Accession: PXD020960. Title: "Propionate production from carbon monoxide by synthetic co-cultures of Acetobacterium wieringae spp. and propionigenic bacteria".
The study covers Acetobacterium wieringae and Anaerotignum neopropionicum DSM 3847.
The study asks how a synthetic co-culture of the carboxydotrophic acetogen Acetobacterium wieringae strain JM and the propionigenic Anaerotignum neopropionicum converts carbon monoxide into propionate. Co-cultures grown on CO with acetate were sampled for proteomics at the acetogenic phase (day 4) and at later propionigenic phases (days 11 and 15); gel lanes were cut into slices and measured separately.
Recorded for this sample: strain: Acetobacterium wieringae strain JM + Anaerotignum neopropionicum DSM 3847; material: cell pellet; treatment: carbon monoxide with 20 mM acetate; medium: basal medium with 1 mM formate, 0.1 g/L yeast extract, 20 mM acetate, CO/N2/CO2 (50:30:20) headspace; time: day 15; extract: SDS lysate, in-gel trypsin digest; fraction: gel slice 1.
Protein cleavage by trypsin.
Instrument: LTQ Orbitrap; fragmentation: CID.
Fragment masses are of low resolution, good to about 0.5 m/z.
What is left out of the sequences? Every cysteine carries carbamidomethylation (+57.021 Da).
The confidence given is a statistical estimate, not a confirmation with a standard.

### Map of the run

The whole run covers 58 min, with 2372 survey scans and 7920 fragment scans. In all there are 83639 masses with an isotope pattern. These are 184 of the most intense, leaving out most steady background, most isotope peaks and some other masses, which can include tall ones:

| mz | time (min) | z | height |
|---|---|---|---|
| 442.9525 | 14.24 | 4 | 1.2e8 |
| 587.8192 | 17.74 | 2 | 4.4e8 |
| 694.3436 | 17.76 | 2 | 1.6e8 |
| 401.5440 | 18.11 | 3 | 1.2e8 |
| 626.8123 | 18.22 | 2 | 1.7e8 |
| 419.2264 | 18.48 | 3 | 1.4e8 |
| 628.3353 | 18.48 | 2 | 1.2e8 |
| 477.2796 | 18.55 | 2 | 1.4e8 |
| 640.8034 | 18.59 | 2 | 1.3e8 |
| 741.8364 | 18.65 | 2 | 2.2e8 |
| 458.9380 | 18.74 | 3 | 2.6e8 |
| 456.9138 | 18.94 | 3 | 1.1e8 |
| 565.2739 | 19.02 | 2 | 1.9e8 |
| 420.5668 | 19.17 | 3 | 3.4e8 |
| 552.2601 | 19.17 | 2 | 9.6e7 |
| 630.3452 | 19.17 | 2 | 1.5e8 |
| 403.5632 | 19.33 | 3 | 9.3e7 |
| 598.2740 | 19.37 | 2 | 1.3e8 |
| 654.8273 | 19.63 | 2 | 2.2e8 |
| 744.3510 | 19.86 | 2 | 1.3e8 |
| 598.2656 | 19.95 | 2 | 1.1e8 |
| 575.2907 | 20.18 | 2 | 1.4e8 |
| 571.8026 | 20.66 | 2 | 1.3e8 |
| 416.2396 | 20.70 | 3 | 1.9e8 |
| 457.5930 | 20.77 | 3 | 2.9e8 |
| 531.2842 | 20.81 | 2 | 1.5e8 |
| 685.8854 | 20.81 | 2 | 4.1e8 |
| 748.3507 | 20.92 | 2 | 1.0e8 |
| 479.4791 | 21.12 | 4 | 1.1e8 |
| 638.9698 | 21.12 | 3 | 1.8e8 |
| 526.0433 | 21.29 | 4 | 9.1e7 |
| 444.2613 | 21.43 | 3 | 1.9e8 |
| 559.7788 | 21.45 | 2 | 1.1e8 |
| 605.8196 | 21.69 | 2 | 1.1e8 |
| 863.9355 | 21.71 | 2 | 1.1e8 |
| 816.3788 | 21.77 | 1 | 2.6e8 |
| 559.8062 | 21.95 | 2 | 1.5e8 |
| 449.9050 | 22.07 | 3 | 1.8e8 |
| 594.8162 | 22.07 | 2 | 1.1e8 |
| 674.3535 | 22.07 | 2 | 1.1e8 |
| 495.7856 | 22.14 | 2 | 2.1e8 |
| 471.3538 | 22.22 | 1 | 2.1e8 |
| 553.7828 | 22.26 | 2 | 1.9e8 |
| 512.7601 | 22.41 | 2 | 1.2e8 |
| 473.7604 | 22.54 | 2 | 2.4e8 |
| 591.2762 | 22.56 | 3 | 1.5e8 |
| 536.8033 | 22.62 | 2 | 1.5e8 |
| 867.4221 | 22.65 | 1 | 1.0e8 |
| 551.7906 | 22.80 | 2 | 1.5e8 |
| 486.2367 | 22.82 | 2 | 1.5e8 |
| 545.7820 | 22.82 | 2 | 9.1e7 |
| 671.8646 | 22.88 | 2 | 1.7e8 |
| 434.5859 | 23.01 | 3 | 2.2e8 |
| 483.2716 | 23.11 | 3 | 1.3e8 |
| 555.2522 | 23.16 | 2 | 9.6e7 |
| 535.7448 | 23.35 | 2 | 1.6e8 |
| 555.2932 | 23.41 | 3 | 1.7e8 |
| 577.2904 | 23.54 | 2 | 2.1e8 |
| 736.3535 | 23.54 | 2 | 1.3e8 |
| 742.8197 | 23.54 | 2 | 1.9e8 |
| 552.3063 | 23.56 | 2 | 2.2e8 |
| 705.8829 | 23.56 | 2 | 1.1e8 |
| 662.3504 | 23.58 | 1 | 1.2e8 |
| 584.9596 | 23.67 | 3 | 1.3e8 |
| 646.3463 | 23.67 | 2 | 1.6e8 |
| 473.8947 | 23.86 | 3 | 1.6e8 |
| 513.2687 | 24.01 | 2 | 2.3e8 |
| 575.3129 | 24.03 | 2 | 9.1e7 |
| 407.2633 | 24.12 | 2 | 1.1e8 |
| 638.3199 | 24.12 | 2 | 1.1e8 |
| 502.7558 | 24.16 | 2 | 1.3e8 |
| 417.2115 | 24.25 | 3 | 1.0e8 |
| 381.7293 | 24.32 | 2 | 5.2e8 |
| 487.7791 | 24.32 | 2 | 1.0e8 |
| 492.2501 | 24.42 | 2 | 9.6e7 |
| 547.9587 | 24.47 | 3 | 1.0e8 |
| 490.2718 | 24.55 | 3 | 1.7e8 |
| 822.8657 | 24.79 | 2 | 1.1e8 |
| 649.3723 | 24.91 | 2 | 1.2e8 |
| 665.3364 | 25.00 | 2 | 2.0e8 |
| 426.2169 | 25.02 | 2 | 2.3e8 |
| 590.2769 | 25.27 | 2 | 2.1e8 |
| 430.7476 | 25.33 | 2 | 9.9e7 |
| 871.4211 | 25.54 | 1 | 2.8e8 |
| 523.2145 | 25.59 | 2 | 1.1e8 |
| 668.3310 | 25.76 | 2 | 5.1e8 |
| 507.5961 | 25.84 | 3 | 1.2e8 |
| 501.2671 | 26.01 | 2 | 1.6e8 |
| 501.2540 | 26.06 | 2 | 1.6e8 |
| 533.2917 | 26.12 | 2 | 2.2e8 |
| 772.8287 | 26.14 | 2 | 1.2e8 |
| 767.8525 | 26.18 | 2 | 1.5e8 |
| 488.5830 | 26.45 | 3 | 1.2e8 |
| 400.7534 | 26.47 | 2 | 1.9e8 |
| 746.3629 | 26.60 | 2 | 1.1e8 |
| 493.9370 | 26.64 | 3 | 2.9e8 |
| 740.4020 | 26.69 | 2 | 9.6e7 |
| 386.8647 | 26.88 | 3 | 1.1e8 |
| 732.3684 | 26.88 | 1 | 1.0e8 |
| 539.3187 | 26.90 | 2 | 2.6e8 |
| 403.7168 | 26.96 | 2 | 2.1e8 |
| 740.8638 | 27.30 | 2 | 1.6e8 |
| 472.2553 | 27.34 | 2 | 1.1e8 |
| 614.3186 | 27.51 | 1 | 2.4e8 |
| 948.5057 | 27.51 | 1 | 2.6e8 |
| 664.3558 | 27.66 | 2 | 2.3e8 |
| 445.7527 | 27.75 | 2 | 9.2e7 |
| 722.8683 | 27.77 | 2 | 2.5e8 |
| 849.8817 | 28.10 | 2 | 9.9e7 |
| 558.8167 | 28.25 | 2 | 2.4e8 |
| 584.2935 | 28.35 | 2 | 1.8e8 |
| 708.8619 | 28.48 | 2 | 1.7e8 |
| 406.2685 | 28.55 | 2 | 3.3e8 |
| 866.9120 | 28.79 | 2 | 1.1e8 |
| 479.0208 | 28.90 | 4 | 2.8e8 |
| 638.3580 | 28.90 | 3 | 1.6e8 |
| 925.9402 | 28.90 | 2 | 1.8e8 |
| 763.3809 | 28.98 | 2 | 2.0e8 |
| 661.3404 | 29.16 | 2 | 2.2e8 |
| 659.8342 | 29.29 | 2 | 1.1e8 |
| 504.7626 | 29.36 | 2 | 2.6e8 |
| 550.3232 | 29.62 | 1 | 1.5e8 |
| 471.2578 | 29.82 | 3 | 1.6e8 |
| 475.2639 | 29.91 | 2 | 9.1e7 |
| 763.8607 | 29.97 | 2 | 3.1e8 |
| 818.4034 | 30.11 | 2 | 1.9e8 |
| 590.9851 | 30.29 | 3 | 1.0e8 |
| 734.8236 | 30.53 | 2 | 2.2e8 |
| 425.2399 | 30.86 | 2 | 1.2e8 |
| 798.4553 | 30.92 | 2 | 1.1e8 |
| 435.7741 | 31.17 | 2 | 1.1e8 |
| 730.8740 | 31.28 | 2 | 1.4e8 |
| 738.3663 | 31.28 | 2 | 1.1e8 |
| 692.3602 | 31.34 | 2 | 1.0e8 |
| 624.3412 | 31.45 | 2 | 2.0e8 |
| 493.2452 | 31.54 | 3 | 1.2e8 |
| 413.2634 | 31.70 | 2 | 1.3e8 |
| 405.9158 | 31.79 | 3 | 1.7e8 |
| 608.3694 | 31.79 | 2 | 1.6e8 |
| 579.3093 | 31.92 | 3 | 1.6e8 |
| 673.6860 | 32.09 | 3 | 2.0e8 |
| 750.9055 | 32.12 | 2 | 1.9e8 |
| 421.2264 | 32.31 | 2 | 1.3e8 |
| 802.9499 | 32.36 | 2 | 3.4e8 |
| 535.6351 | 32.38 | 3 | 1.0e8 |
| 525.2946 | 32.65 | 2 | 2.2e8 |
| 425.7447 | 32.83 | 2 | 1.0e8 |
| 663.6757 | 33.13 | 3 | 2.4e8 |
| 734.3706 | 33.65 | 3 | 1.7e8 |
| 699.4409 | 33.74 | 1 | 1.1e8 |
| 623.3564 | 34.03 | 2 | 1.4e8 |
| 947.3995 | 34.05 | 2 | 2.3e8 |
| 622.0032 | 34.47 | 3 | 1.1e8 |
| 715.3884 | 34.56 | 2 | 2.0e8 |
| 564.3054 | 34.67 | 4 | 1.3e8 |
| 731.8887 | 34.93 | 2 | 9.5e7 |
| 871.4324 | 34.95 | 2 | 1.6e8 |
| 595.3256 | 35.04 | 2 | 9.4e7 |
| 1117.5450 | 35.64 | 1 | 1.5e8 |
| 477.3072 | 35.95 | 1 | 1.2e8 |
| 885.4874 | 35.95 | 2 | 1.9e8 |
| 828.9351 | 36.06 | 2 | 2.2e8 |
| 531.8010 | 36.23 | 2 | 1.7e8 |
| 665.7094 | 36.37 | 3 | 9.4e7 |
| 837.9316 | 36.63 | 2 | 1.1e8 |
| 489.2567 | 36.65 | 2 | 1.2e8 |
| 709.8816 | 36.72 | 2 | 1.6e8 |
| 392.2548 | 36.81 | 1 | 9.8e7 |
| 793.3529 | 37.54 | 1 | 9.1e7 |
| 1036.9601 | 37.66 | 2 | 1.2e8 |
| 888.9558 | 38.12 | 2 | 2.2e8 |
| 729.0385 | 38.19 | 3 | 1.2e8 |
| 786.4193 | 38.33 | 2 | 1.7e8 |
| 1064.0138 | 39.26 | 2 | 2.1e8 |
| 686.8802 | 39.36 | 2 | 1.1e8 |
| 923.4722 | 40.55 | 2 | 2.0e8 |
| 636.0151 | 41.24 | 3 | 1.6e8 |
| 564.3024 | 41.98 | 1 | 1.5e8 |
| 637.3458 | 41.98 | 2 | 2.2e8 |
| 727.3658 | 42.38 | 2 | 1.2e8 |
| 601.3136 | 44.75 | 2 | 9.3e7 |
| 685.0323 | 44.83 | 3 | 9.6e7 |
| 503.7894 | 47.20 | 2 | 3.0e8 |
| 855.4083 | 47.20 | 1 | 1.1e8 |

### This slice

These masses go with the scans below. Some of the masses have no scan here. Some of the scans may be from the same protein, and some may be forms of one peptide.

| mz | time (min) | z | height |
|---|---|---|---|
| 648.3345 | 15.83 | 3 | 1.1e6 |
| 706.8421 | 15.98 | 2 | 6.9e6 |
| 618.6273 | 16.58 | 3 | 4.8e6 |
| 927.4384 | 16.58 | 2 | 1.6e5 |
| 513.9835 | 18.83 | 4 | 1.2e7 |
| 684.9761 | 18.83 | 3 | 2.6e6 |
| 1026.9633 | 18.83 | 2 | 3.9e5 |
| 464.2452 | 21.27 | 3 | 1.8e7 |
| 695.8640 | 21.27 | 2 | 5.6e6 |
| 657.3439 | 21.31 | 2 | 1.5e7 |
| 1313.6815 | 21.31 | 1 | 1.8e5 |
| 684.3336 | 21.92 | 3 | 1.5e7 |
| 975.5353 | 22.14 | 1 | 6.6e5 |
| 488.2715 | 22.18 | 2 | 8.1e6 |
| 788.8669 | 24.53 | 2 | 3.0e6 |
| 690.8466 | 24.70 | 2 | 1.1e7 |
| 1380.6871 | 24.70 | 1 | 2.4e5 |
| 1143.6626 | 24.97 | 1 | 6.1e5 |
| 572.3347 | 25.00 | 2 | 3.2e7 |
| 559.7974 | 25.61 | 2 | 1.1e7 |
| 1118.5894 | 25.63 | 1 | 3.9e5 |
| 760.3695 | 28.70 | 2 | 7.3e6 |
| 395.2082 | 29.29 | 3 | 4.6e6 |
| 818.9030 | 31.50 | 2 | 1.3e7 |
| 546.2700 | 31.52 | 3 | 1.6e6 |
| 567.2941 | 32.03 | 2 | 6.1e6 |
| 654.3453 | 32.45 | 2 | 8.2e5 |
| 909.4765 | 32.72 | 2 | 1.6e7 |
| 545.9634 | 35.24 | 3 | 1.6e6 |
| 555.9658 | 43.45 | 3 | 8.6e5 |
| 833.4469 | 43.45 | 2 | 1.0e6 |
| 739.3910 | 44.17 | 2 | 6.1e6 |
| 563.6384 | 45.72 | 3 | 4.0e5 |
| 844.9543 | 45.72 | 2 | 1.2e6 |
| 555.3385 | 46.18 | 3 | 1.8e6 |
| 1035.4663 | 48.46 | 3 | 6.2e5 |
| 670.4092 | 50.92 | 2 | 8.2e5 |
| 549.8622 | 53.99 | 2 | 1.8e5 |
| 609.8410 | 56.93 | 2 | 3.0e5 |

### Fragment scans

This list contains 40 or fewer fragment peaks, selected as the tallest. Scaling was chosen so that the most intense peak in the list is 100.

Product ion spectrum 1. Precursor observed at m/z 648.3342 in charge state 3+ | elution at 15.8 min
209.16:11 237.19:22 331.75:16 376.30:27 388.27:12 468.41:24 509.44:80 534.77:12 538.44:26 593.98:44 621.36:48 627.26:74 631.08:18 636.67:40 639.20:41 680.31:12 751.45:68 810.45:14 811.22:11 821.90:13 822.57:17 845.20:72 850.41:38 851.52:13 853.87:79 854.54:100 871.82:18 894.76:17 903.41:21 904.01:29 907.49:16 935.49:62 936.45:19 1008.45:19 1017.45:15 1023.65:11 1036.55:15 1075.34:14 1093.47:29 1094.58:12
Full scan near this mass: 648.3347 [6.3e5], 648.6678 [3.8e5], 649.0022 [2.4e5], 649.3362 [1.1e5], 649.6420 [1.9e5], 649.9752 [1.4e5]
Shortlist:
#1 HVSPTSAAVGTPM(+15.99)STDLKK [firm, 99%]
Interpreted peaks:
* 388.27 = y3
* 935.49 = y8
* 468.41 = y8^2
* 1036.55 = y9
* 1093.47 = y10
* 810.45 = y16^2
* 853.87 = y17^2
* 903.41 = y18^2
* 237.19 = b2
* 680.31 = b7
* 751.45 = b8
* 376.30 = b8^2
* 850.41 = b9
* 907.49 = b10
* 1008.45 = b11
* 627.26 = b13^2
* 538.44 = y10-18^2
* 209.16 = a2
* 851.52 = b9 13C
* 936.45 = y8 13C
* 1094.58 = y10 13C

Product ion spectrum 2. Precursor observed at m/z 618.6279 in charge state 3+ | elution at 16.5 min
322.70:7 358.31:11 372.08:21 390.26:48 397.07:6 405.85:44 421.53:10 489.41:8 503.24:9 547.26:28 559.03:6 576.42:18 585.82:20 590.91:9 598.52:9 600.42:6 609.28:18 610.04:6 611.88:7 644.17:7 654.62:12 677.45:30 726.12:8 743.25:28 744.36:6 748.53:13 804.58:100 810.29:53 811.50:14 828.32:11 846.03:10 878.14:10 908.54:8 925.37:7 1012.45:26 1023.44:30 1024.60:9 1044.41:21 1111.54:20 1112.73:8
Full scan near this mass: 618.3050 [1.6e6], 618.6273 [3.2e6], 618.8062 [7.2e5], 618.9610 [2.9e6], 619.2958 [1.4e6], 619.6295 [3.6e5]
Shortlist:
#1 VM(+15.99)GENPVVSDPDTNHVK [firm, 99%]
Interpreted peaks:
* 598.52 = y5
* 810.29 = y7
* 405.85 = y7^2
* 925.37 = y8
* 1012.45 = y9
* 1111.54 = y10
* 654.62 = y12^2
* 804.58 = y15^2
* 878.14 = y16^2
* 585.82 = y16^3
* 547.26 = b5
* 644.17 = b6
* 322.70 = b6^2
* 743.25 = b7
* 421.53 = b8^2
* 1044.41 = b10
* 744.36 = b7 13C
* 1112.73 = y10 13C

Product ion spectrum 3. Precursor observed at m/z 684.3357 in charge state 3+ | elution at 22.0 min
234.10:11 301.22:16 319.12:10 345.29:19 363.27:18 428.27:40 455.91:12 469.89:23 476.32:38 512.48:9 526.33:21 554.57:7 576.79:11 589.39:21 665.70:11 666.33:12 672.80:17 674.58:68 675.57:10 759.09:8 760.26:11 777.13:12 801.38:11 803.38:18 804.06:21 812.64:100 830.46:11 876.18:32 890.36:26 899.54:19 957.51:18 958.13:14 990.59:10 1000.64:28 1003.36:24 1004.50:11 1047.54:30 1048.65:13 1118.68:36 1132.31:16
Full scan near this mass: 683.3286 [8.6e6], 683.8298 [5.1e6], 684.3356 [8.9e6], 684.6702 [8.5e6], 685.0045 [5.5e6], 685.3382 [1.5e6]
Shortlist:
#1 HYGNSGANHLTGGELDPIAK [good, 90%]
Interpreted peaks:
* 428.27 = y4
* 899.54 = y9
* 1000.64 = y10
* 455.91 = y13^3
* 876.18 = y18^2
* 957.51 = y19^2
* 301.22 = b2
* 801.38 = b8
* 469.89 = b9^2
* 576.79 = b11^2
* 812.64 = b16^2
* 803.38 = b16-18^2
* 526.33 = b10^2 or y5-17

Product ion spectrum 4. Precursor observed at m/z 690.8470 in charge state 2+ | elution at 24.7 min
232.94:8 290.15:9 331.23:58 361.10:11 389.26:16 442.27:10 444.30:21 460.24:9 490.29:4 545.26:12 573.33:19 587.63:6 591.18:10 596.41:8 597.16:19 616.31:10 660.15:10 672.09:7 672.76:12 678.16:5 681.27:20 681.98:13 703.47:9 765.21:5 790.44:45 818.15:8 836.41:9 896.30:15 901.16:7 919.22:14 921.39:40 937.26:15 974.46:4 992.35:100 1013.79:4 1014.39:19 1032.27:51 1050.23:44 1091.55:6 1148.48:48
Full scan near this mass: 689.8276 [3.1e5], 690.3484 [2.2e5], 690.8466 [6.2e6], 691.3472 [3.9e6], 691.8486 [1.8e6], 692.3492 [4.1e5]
Shortlist:
#1 TMGVAMSSATLPSK [firm, 99%]
Interpreted peaks:
* 331.23 = y3
* 444.30 = y4
* 545.26 = y5
* 616.31 = y6
* 703.47 = y7
* 790.44 = y8
* 921.39 = y9
* 992.35 = y10
* 1091.55 = y11
* 1148.48 = y12
* 232.94 = b2
* 290.15 = b3
* 389.26 = b4
* 460.24 = b5
* 591.18 = b6
* 678.16 = b7
* 765.21 = b8
* 836.41 = b9
* 937.26 = b10
* 1050.23 = b11
* 974.46 = y10-18
* 442.27 = b5-18
* 573.33 = b6-18
* 660.15 = b7-18
* 818.15 = b9-18
* 919.22 = b10-18
* 361.10 = a4
* 681.98 = parent-18^2

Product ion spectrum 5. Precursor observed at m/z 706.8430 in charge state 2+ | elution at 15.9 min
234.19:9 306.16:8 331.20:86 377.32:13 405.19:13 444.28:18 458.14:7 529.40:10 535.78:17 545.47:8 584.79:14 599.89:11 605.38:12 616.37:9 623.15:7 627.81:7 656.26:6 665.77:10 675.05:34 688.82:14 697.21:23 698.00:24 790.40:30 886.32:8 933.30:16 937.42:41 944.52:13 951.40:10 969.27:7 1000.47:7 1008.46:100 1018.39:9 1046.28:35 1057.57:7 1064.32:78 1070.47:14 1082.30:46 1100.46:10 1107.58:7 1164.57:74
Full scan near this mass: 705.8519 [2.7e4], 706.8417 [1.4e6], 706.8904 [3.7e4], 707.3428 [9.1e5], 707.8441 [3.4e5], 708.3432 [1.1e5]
Relative to scan 4, the neutral mass is about 31.99 Da heavier. The peaks in common include scan 4's y3, y4, y6 and y8. Shifted by that mass: scan 4's b6 to 623.15, b10 to 969.27.
Shortlist:
#1 TM(+15.99)GVAM(+15.99)SSATLPSK [firm, 99%]
Interpreted peaks:
* 234.19 = y2
* 331.20 = y3
* 444.28 = y4
* 616.37 = y6
* 790.40 = y8
* 937.42 = y9
* 1008.46 = y10
* 1107.58 = y11
* 1164.57 = y12
* 656.26 = y13^2
* 306.16 = b3
* 405.19 = b4
* 623.15 = b6
* 969.27 = b10
* 458.14 = b5-18
* 951.40 = b10-18
* 698.00 = parent-18^2

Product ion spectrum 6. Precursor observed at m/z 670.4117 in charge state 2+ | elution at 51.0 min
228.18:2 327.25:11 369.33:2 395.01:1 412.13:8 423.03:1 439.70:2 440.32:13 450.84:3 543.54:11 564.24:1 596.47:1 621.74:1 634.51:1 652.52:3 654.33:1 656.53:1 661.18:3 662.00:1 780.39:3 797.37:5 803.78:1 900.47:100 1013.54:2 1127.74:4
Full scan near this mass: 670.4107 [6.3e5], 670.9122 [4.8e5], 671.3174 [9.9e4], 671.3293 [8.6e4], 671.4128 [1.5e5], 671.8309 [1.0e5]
Shortlist:
#1 VLNLPFLPSIAR [firm, 99%]
Interpreted peaks:
* 543.54 = y5
* 900.47 = y8
* 450.84 = y8^2
* 1013.54 = y9
* 1127.74 = y10
* 327.25 = b3
* 440.32 = b4
* 797.37 = b7
* 780.39 = b7-17
* 412.13 = a4

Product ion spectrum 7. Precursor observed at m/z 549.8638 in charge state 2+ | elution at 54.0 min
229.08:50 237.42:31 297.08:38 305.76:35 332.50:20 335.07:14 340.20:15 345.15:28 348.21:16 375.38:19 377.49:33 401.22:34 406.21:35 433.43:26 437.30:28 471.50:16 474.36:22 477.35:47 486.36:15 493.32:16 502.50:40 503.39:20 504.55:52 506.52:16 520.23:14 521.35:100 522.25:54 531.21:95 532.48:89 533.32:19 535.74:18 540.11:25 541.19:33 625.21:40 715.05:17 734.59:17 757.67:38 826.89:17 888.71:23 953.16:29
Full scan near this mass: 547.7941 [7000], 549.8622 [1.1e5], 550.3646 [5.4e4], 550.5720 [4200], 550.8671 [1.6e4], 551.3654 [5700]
Shortlist:
#1 DLIVALITLK [good, 85%]
#2 something else [speculative, 15%]
Interpreted peaks:
* 474.36 = y4
* 757.67 = y7
* 229.08 = b2
* 625.21 = b6
* 541.19 = parent-18^2

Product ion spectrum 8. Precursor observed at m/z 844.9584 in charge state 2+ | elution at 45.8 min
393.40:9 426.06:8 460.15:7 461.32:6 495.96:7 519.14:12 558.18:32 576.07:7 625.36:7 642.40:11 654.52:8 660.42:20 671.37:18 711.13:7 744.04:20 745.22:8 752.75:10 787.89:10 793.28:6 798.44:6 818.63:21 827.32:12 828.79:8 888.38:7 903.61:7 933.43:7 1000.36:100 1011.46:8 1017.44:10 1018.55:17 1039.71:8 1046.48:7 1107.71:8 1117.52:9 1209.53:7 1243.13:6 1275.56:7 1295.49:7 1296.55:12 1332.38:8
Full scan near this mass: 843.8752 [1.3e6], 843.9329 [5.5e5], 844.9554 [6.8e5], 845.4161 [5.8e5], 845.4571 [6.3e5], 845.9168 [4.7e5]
Shortlist:
#1 ISIFEVPDQPGIAFR [good, 90%]
Interpreted peaks:
* 393.40 = y3
* 660.42 = y6
* 903.61 = y8
* 1000.36 = y9
* 1296.55 = b12
* 642.40 = y6-18
* 671.37 = b6-18
* 1011.46 = b9-18

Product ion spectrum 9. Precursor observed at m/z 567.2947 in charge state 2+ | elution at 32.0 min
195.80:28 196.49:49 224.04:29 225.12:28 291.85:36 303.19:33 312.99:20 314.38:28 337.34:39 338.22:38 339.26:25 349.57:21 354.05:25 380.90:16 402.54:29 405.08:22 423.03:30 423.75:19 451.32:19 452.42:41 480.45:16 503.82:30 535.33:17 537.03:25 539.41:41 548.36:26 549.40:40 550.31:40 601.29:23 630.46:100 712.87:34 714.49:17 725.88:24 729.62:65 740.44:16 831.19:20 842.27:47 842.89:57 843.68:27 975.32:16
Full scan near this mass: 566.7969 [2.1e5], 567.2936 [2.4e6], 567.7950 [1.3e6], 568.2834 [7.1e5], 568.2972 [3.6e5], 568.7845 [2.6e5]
Shortlist:
#1 MCLVEVVGAR [firm, 99%]
Interpreted peaks:
* 303.19 = y3
* 402.54 = y4
* 630.46 = y6
* 729.62 = y7
* 842.89 = y8
* 405.08 = b3
* 714.49 = b6-18

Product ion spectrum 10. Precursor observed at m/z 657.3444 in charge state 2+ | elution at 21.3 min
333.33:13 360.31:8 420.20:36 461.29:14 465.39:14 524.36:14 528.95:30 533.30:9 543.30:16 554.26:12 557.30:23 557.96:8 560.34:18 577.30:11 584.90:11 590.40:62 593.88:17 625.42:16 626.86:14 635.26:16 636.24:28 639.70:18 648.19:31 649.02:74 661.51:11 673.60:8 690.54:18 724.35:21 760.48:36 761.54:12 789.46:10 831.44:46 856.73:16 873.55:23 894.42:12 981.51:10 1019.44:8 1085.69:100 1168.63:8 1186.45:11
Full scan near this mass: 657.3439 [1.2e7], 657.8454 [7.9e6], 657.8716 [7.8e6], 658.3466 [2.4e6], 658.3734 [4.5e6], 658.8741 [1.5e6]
Shortlist:
#1 AEGPQAVAGLSSAR [firm, 99%]
Interpreted peaks:
* 333.33 = y3
* 420.20 = y4
* 533.30 = y5
* 590.40 = y6
* 661.51 = y7
* 760.48 = y8
* 831.44 = y9
* 528.95 = y11^2
* 557.30 = y12^2
* 554.26 = b6
* 724.35 = b8
* 894.42 = b10
* 981.51 = b11
* 635.26 = b7-18
* 636.24 = b7-17
* 648.19 = parent-18^2
* 761.54 = y8 13C

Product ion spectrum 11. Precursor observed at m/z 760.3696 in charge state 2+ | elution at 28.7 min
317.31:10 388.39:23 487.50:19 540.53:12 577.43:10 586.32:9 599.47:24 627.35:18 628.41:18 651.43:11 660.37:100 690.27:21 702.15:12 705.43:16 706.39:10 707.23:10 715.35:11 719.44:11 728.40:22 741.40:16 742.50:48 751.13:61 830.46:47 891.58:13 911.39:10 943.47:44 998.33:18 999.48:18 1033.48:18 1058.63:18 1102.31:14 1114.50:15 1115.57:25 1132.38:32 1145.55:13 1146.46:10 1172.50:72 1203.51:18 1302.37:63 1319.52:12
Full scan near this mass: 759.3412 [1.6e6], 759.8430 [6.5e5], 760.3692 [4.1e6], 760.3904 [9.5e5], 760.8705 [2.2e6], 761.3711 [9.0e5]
Shortlist:
#1 AEM(+15.99)GGDLDEVVAVAK [firm, 99%]
Interpreted peaks:
* 317.31 = y3
* 388.39 = y4
* 487.50 = y5
* 586.32 = y6
* 715.35 = y7
* 830.46 = y8
* 943.47 = y9
* 1058.63 = y10
* 1115.57 = y11
* 1172.50 = y12
* 1319.52 = y13
* 660.37 = y13^2
* 577.43 = b6
* 690.27 = b7
* 1033.48 = b10
* 1132.38 = b11
* 1203.51 = b12
* 1302.37 = b13
* 651.43 = y13-18^2
* 1114.50 = b11-18
* 751.13 = parent-18^2

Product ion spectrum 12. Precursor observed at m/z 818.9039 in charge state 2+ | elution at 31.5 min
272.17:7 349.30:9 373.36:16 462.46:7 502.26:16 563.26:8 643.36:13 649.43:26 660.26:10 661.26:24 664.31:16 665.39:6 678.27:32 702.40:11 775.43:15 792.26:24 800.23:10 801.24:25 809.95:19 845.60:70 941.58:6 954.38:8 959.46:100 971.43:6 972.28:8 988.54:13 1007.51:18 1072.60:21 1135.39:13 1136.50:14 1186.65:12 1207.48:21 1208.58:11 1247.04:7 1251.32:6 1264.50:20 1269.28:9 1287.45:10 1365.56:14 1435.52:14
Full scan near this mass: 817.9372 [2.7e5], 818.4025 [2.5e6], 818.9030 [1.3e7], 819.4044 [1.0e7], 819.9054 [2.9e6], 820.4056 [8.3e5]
Shortlist:
#1 GYETNINPVFETPR [firm, 99%]
Interpreted peaks:
* 272.17 = y2
* 373.36 = y3
* 502.26 = y4
* 649.43 = y5
* 845.60 = y7
* 959.46 = y8
* 1072.60 = y9
* 1186.65 = y10
* 1287.45 = y11
* 678.27 = b6
* 792.26 = b7
* 988.54 = b9
* 1135.39 = b10
* 1264.50 = b11
* 1365.56 = b12
* 941.58 = y8-18
* 660.26 = b6-18
* 661.26 = b6-17
* 775.43 = b7-17
* 971.43 = b9-17
* 809.95 = parent-18^2

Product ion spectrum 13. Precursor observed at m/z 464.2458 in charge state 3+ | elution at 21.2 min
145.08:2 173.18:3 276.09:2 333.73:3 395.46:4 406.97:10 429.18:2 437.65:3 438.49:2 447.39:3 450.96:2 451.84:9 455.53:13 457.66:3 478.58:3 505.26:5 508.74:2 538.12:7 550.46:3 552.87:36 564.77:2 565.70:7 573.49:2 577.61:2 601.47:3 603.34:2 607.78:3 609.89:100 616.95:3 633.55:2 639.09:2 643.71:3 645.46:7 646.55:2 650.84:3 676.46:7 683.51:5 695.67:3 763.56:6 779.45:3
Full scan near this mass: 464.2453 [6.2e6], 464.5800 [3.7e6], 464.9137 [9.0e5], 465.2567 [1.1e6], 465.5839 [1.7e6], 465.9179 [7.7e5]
Shortlist:
#1 TANPEVVEKFEK [good, 90%]
Interpreted peaks:
* 779.45 = y6
* 552.87 = y9^2
* 609.89 = y10^2
* 406.97 = y10^3
* 645.46 = y11^2
* 173.18 = b2

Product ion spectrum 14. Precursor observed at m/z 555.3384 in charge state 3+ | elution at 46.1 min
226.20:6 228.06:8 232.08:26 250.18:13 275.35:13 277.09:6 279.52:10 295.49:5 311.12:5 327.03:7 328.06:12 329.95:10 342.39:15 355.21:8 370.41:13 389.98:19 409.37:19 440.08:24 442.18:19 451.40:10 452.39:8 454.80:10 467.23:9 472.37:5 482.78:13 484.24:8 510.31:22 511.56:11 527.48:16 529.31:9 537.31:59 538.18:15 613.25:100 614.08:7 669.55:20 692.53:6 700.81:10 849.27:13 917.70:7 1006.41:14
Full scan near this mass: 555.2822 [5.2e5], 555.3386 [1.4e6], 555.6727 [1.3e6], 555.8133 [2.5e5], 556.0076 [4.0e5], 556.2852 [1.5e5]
Shortlist: not identified

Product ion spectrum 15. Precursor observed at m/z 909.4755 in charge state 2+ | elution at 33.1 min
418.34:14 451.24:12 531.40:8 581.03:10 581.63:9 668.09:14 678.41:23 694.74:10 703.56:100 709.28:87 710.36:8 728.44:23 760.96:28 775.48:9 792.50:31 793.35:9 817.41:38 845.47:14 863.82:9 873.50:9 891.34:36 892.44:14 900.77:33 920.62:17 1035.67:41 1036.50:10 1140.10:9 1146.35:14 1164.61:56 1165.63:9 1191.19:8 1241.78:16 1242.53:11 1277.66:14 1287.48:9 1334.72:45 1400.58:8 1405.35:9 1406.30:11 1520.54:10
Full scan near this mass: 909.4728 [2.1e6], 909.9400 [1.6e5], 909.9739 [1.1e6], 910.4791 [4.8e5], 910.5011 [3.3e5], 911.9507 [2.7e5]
Shortlist:
#1 AILDAGLEDKNFINER [firm, 99%]
Interpreted peaks:
* 418.34 = y3
* 531.40 = y4
* 678.41 = y5
* 792.50 = y6
* 920.62 = y7
* 1035.67 = y8
* 1164.61 = y9
* 1277.66 = y10
* 1334.72 = y11
* 668.09 = y11^2
* 703.56 = y12^2
* 1520.54 = y13
* 760.96 = y13^2
* 817.41 = y14^2
* 1287.48 = b12
* 1400.58 = b13
* 775.48 = y6-17
* 900.77 = parent-18^2
* 793.35 = y6 13C
* 1036.50 = y8 13C
* 1165.63 = y9 13C

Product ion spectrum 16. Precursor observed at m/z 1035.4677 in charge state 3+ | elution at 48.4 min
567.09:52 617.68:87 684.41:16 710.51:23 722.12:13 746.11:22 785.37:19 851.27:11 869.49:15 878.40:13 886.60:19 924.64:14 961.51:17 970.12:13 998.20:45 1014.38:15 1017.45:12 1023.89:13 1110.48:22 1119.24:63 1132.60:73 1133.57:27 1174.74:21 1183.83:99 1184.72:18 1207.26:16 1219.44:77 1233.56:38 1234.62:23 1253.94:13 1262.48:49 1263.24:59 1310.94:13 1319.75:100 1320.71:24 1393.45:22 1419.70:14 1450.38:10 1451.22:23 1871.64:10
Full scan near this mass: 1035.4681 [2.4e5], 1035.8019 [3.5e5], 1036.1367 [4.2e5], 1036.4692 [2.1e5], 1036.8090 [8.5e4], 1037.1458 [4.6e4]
Shortlist:
#1 GFDFNSAEEIM(+15.99)DEIASVTPSYTGVSHER [firm, 99%]
Interpreted peaks:
* 684.41 = y6
* 785.37 = y7
* 1132.60 = y10
* 567.09 = y10^2
* 1233.56 = y11
* 617.68 = y11^2
* 1419.70 = y13
* 710.51 = y13^2
* 746.11 = y14^2
* 924.64 = y17^2
* 998.20 = y18^2
* 1119.24 = y20^2
* 1183.83 = y21^2
* 1219.44 = y22^2
* 1262.48 = y23^2
* 1319.75 = y24^2
* 1393.45 = y25^2
* 1110.48 = b10
* 1017.45 = y9-18
* 1174.74 = y21-18^2
* 851.27 = b8-17
* 1133.57 = y10 13C
* 1234.62 = y11 13C

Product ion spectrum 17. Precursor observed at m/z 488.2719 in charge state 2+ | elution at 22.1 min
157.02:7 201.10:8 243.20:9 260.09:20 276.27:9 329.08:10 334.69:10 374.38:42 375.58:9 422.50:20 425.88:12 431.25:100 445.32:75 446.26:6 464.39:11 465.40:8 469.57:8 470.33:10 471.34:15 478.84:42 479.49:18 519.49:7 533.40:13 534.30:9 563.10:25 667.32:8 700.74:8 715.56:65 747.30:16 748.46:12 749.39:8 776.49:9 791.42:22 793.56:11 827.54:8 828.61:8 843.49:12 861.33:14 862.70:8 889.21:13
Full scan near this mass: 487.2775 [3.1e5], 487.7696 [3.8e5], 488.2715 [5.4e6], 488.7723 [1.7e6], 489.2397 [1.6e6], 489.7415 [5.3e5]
Shortlist:
#1 MQDLIVQK at M+1 [firm, 99%]
Interpreted peaks:
* 374.38 = y3
* 715.56 = y6
* 843.49 = y7
* 422.50 = y7^2
* 260.09 = b2
* 828.61 = b7
* 243.20 = b2-17
* 471.34 = b4-17
* 470.33 = b4-18 or y4-17
* 478.84 = parent-18^2
* 375.58 = y3 13C

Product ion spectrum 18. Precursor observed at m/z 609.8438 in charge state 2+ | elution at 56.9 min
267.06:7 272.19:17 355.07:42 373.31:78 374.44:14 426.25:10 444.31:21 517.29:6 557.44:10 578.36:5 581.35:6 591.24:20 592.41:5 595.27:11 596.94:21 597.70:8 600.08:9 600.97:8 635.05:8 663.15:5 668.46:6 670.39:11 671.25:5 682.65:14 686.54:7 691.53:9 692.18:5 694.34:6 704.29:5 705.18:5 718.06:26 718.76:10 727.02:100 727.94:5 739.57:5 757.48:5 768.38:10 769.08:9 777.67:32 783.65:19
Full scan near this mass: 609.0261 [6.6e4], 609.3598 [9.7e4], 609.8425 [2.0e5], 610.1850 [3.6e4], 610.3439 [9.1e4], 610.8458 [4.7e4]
Shortlist: no reliable match

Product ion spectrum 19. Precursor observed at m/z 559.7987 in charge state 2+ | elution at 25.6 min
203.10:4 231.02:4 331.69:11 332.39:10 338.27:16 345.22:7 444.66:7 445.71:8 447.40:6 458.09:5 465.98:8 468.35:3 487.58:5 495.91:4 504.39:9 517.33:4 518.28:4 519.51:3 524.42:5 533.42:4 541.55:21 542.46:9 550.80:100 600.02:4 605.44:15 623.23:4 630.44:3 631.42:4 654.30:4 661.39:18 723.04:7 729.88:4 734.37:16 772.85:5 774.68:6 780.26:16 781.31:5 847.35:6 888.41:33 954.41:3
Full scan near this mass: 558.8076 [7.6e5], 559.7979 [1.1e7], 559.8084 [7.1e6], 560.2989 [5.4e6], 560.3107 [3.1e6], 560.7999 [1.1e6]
Shortlist:
#1 MVNLTIDGQK [firm, 98%]
Interpreted peaks:
* 332.39 = y3
* 447.40 = y4
* 661.39 = y6
* 774.68 = y7
* 888.41 = y8
* 231.02 = b2
* 345.22 = b3
* 654.30 = b6-18
* 954.41 = b9-18
* 203.10 = a2
* 550.80 = parent-18^2

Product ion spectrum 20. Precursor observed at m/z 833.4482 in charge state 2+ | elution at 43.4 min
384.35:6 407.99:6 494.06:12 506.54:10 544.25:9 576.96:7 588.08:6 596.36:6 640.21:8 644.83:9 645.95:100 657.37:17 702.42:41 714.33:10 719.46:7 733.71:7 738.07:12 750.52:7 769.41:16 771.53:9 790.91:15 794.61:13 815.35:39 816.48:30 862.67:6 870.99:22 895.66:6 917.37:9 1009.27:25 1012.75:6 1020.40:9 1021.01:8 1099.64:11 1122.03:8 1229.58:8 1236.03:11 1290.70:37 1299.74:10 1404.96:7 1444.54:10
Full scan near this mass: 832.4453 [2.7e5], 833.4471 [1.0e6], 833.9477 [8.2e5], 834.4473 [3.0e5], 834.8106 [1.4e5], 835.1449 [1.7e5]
Shortlist:
#1 VYIPALGGIYTVEDR [good, 90%]
Interpreted peaks:
* 895.66 = y7
* 1009.27 = y9
* 1290.70 = y12
* 645.95 = y12^2
* 702.42 = y13^2
* 544.25 = b5
* 657.37 = b6
* 714.33 = b7
* 771.53 = b8
* 1229.58 = b12-18

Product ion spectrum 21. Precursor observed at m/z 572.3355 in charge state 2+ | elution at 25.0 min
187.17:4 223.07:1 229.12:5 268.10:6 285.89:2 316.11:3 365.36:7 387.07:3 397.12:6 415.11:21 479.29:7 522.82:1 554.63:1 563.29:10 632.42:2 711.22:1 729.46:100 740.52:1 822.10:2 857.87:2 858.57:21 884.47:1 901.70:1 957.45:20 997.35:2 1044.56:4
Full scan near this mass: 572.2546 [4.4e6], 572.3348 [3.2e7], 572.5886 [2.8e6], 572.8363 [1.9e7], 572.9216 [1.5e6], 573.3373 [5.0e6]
Shortlist:
#1 VSVEPGTTILK [firm, 99%]
Interpreted peaks:
* 729.46 = y7
* 365.36 = y7^2
* 858.57 = y8
* 957.45 = y9
* 479.29 = y9^2
* 1044.56 = y10
* 187.17 = b2
* 415.11 = b4
* 884.47 = b9
* 997.35 = b10
* 268.10 = b3-18
* 397.12 = b4-18
* 387.07 = a4
* 563.29 = parent-18^2

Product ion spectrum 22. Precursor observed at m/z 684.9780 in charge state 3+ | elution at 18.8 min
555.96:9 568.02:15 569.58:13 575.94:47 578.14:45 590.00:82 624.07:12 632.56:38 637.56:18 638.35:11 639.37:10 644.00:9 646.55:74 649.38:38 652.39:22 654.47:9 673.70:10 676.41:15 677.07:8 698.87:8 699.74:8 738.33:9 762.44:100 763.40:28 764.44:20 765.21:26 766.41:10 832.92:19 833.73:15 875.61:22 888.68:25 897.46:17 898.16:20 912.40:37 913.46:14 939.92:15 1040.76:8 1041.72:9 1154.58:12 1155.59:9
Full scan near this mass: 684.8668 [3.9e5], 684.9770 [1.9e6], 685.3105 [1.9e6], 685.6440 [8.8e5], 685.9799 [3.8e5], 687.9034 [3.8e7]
Shortlist:
#1 VCEHLQCNHILAQCDR [firm, 99%]
Interpreted peaks:
* 578.14 = y4
* 649.38 = y5
* 762.44 = y6
* 875.61 = y7
* 644.00 = y10^2
* 832.92 = y13^2
* 897.46 = y14^2
* 590.00 = b9^2
* 646.55 = b10^2
* 738.33 = b12^2
* 939.92 = b15^2
* 698.87 = y11-18^2
* 637.56 = b10-18^2
* 763.40 = y6 13C

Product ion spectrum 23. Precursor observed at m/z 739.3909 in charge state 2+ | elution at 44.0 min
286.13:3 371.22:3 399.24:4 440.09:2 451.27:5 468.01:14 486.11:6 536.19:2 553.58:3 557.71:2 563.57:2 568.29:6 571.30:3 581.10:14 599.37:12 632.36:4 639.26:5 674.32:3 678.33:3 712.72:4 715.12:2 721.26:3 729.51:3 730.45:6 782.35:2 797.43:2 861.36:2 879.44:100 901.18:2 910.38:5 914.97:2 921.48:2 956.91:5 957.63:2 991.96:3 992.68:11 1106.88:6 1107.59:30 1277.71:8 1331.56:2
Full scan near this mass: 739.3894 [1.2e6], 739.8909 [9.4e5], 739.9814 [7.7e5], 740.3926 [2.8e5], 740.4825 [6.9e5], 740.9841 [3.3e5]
Shortlist:
#1 SIGIDIPTLCNFK [firm, 99%]
Interpreted peaks:
* 568.29 = y4
* 782.35 = y6
* 879.44 = y7
* 992.68 = y8
* 1107.59 = y9
* 1277.71 = y11
* 639.26 = y11^2
* 371.22 = b4
* 599.37 = b6
* 797.43 = b8
* 1331.56 = b12
* 861.36 = y7-18
* 678.33 = b7-18
* 571.30 = a6
* 730.45 = parent-18^2

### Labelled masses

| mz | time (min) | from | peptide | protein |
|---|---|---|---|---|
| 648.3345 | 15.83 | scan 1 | HVSPTSAAVGTPM(+15.99)STDLKK | purH |
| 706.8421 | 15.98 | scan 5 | TM(+15.99)GVAM(+15.99)SSATLPSK | dhaK |
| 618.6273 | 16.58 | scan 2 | VM(+15.99)GENPVVSDPDTNHVK | fdhF |
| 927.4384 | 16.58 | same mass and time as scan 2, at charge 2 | VM(+15.99)GENPVVSDPDTNHVK | fdhF |
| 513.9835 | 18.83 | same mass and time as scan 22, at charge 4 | VCEHLQCNHILAQCDR | fdhF |
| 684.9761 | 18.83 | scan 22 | VCEHLQCNHILAQCDR | fdhF |
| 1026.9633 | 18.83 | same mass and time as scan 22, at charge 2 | VCEHLQCNHILAQCDR | fdhF |
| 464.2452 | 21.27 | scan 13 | TANPEVVEKFEK | fdhF |
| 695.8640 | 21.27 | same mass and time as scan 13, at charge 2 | TANPEVVEKFEK | fdhF |
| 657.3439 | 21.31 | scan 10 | AEGPQAVAGLSSAR | fdhF |
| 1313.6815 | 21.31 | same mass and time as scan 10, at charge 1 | AEGPQAVAGLSSAR | fdhF |
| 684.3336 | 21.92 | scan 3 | HYGNSGANHLTGGELDPIAK | fdhF |
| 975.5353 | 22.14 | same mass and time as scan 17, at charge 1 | MQDLIVQK at M+1 | Aspartokinase (A0ABY6HF21) |
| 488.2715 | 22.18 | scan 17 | MQDLIVQK at M+1 | Aspartokinase (A0ABY6HF21) |
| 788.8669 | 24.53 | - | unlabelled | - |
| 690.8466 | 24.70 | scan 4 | TMGVAMSSATLPSK | dhaK |
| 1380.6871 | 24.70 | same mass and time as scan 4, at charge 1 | TMGVAMSSATLPSK | dhaK |
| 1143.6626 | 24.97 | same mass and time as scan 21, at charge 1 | VSVEPGTTILK | fdhF |
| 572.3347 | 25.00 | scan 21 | VSVEPGTTILK | fdhF |
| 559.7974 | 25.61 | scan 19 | MVNLTIDGQK | fdhF |
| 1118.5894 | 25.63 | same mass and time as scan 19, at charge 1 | MVNLTIDGQK | fdhF |
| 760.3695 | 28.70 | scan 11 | AEM(+15.99)GGDLDEVVAVAK | dhaK |
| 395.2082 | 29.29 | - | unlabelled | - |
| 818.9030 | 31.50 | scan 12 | GYETNINPVFETPR | fdhF |
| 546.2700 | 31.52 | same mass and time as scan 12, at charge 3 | GYETNINPVFETPR | fdhF |
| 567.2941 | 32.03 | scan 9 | MCLVEVVGAR | fdhF |
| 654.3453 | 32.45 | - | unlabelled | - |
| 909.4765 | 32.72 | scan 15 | AILDAGLEDKNFINER | fdhF |
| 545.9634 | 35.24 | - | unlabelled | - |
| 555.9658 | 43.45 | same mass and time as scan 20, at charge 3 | VYIPALGGIYTVEDR | DUF348 domain-containing protein (A0A1F2PII4) |
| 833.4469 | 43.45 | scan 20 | VYIPALGGIYTVEDR | DUF348 domain-containing protein (A0A1F2PII4) |
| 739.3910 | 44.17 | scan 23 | SIGIDIPTLCNFK | fdhF |
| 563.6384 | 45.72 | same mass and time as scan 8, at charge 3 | ISIFEVPDQPGIAFR | Aspartokinase (A0ABY6HF21) |
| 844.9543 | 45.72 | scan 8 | ISIFEVPDQPGIAFR | Aspartokinase (A0ABY6HF21) |
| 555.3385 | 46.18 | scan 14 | unlabelled | - |
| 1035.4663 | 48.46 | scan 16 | GFDFNSAEEIM(+15.99)DEIASVTPSYTGVSHER | fdhF |
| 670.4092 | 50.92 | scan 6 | VLNLPFLPSIAR | purH |
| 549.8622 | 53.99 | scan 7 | DLIVALITLK | purH |
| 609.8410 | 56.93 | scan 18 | unlabelled | - |

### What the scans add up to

- Scans 1, 6 and 7: 3 peptides of Bifunctional purine biosynthesis protein PurH (purH, A0A136WCX4, Anaerotignum neopropionicum). These scans cover residues 68-86, 219-228 and 275-286 of its 394 residues.
- Scans 2, 3, 9, 10, 12, 13, 15, 16, 19, 21, 22 and 23: 12 peptides of Formate dehydrogenase subunit alpha (fdhF, A0A1F2PKE7, Acetobacterium wieringae). These scans cover residues 1-21, 25-37, 47-56, 158-187, 307-320, 442-457, 566-577, 608-624, 701-728 and 859-878 of its 891 residues.
- Scans 4, 5 and 11: 2 peptides of Dihydroxyacetone kinase subunit DhaK (dhaK, A0A5D0WI51, Acetobacterium wieringae). These scans cover residues 168-182 and 190-203 of its 335 residues.
- Scans 8 and 17: 2 peptides of Aspartokinase (LNN31_01455, A0ABY6HF21, Acetobacterium wieringae). These scans cover residues 1-8 and 264-278 of its 402 residues.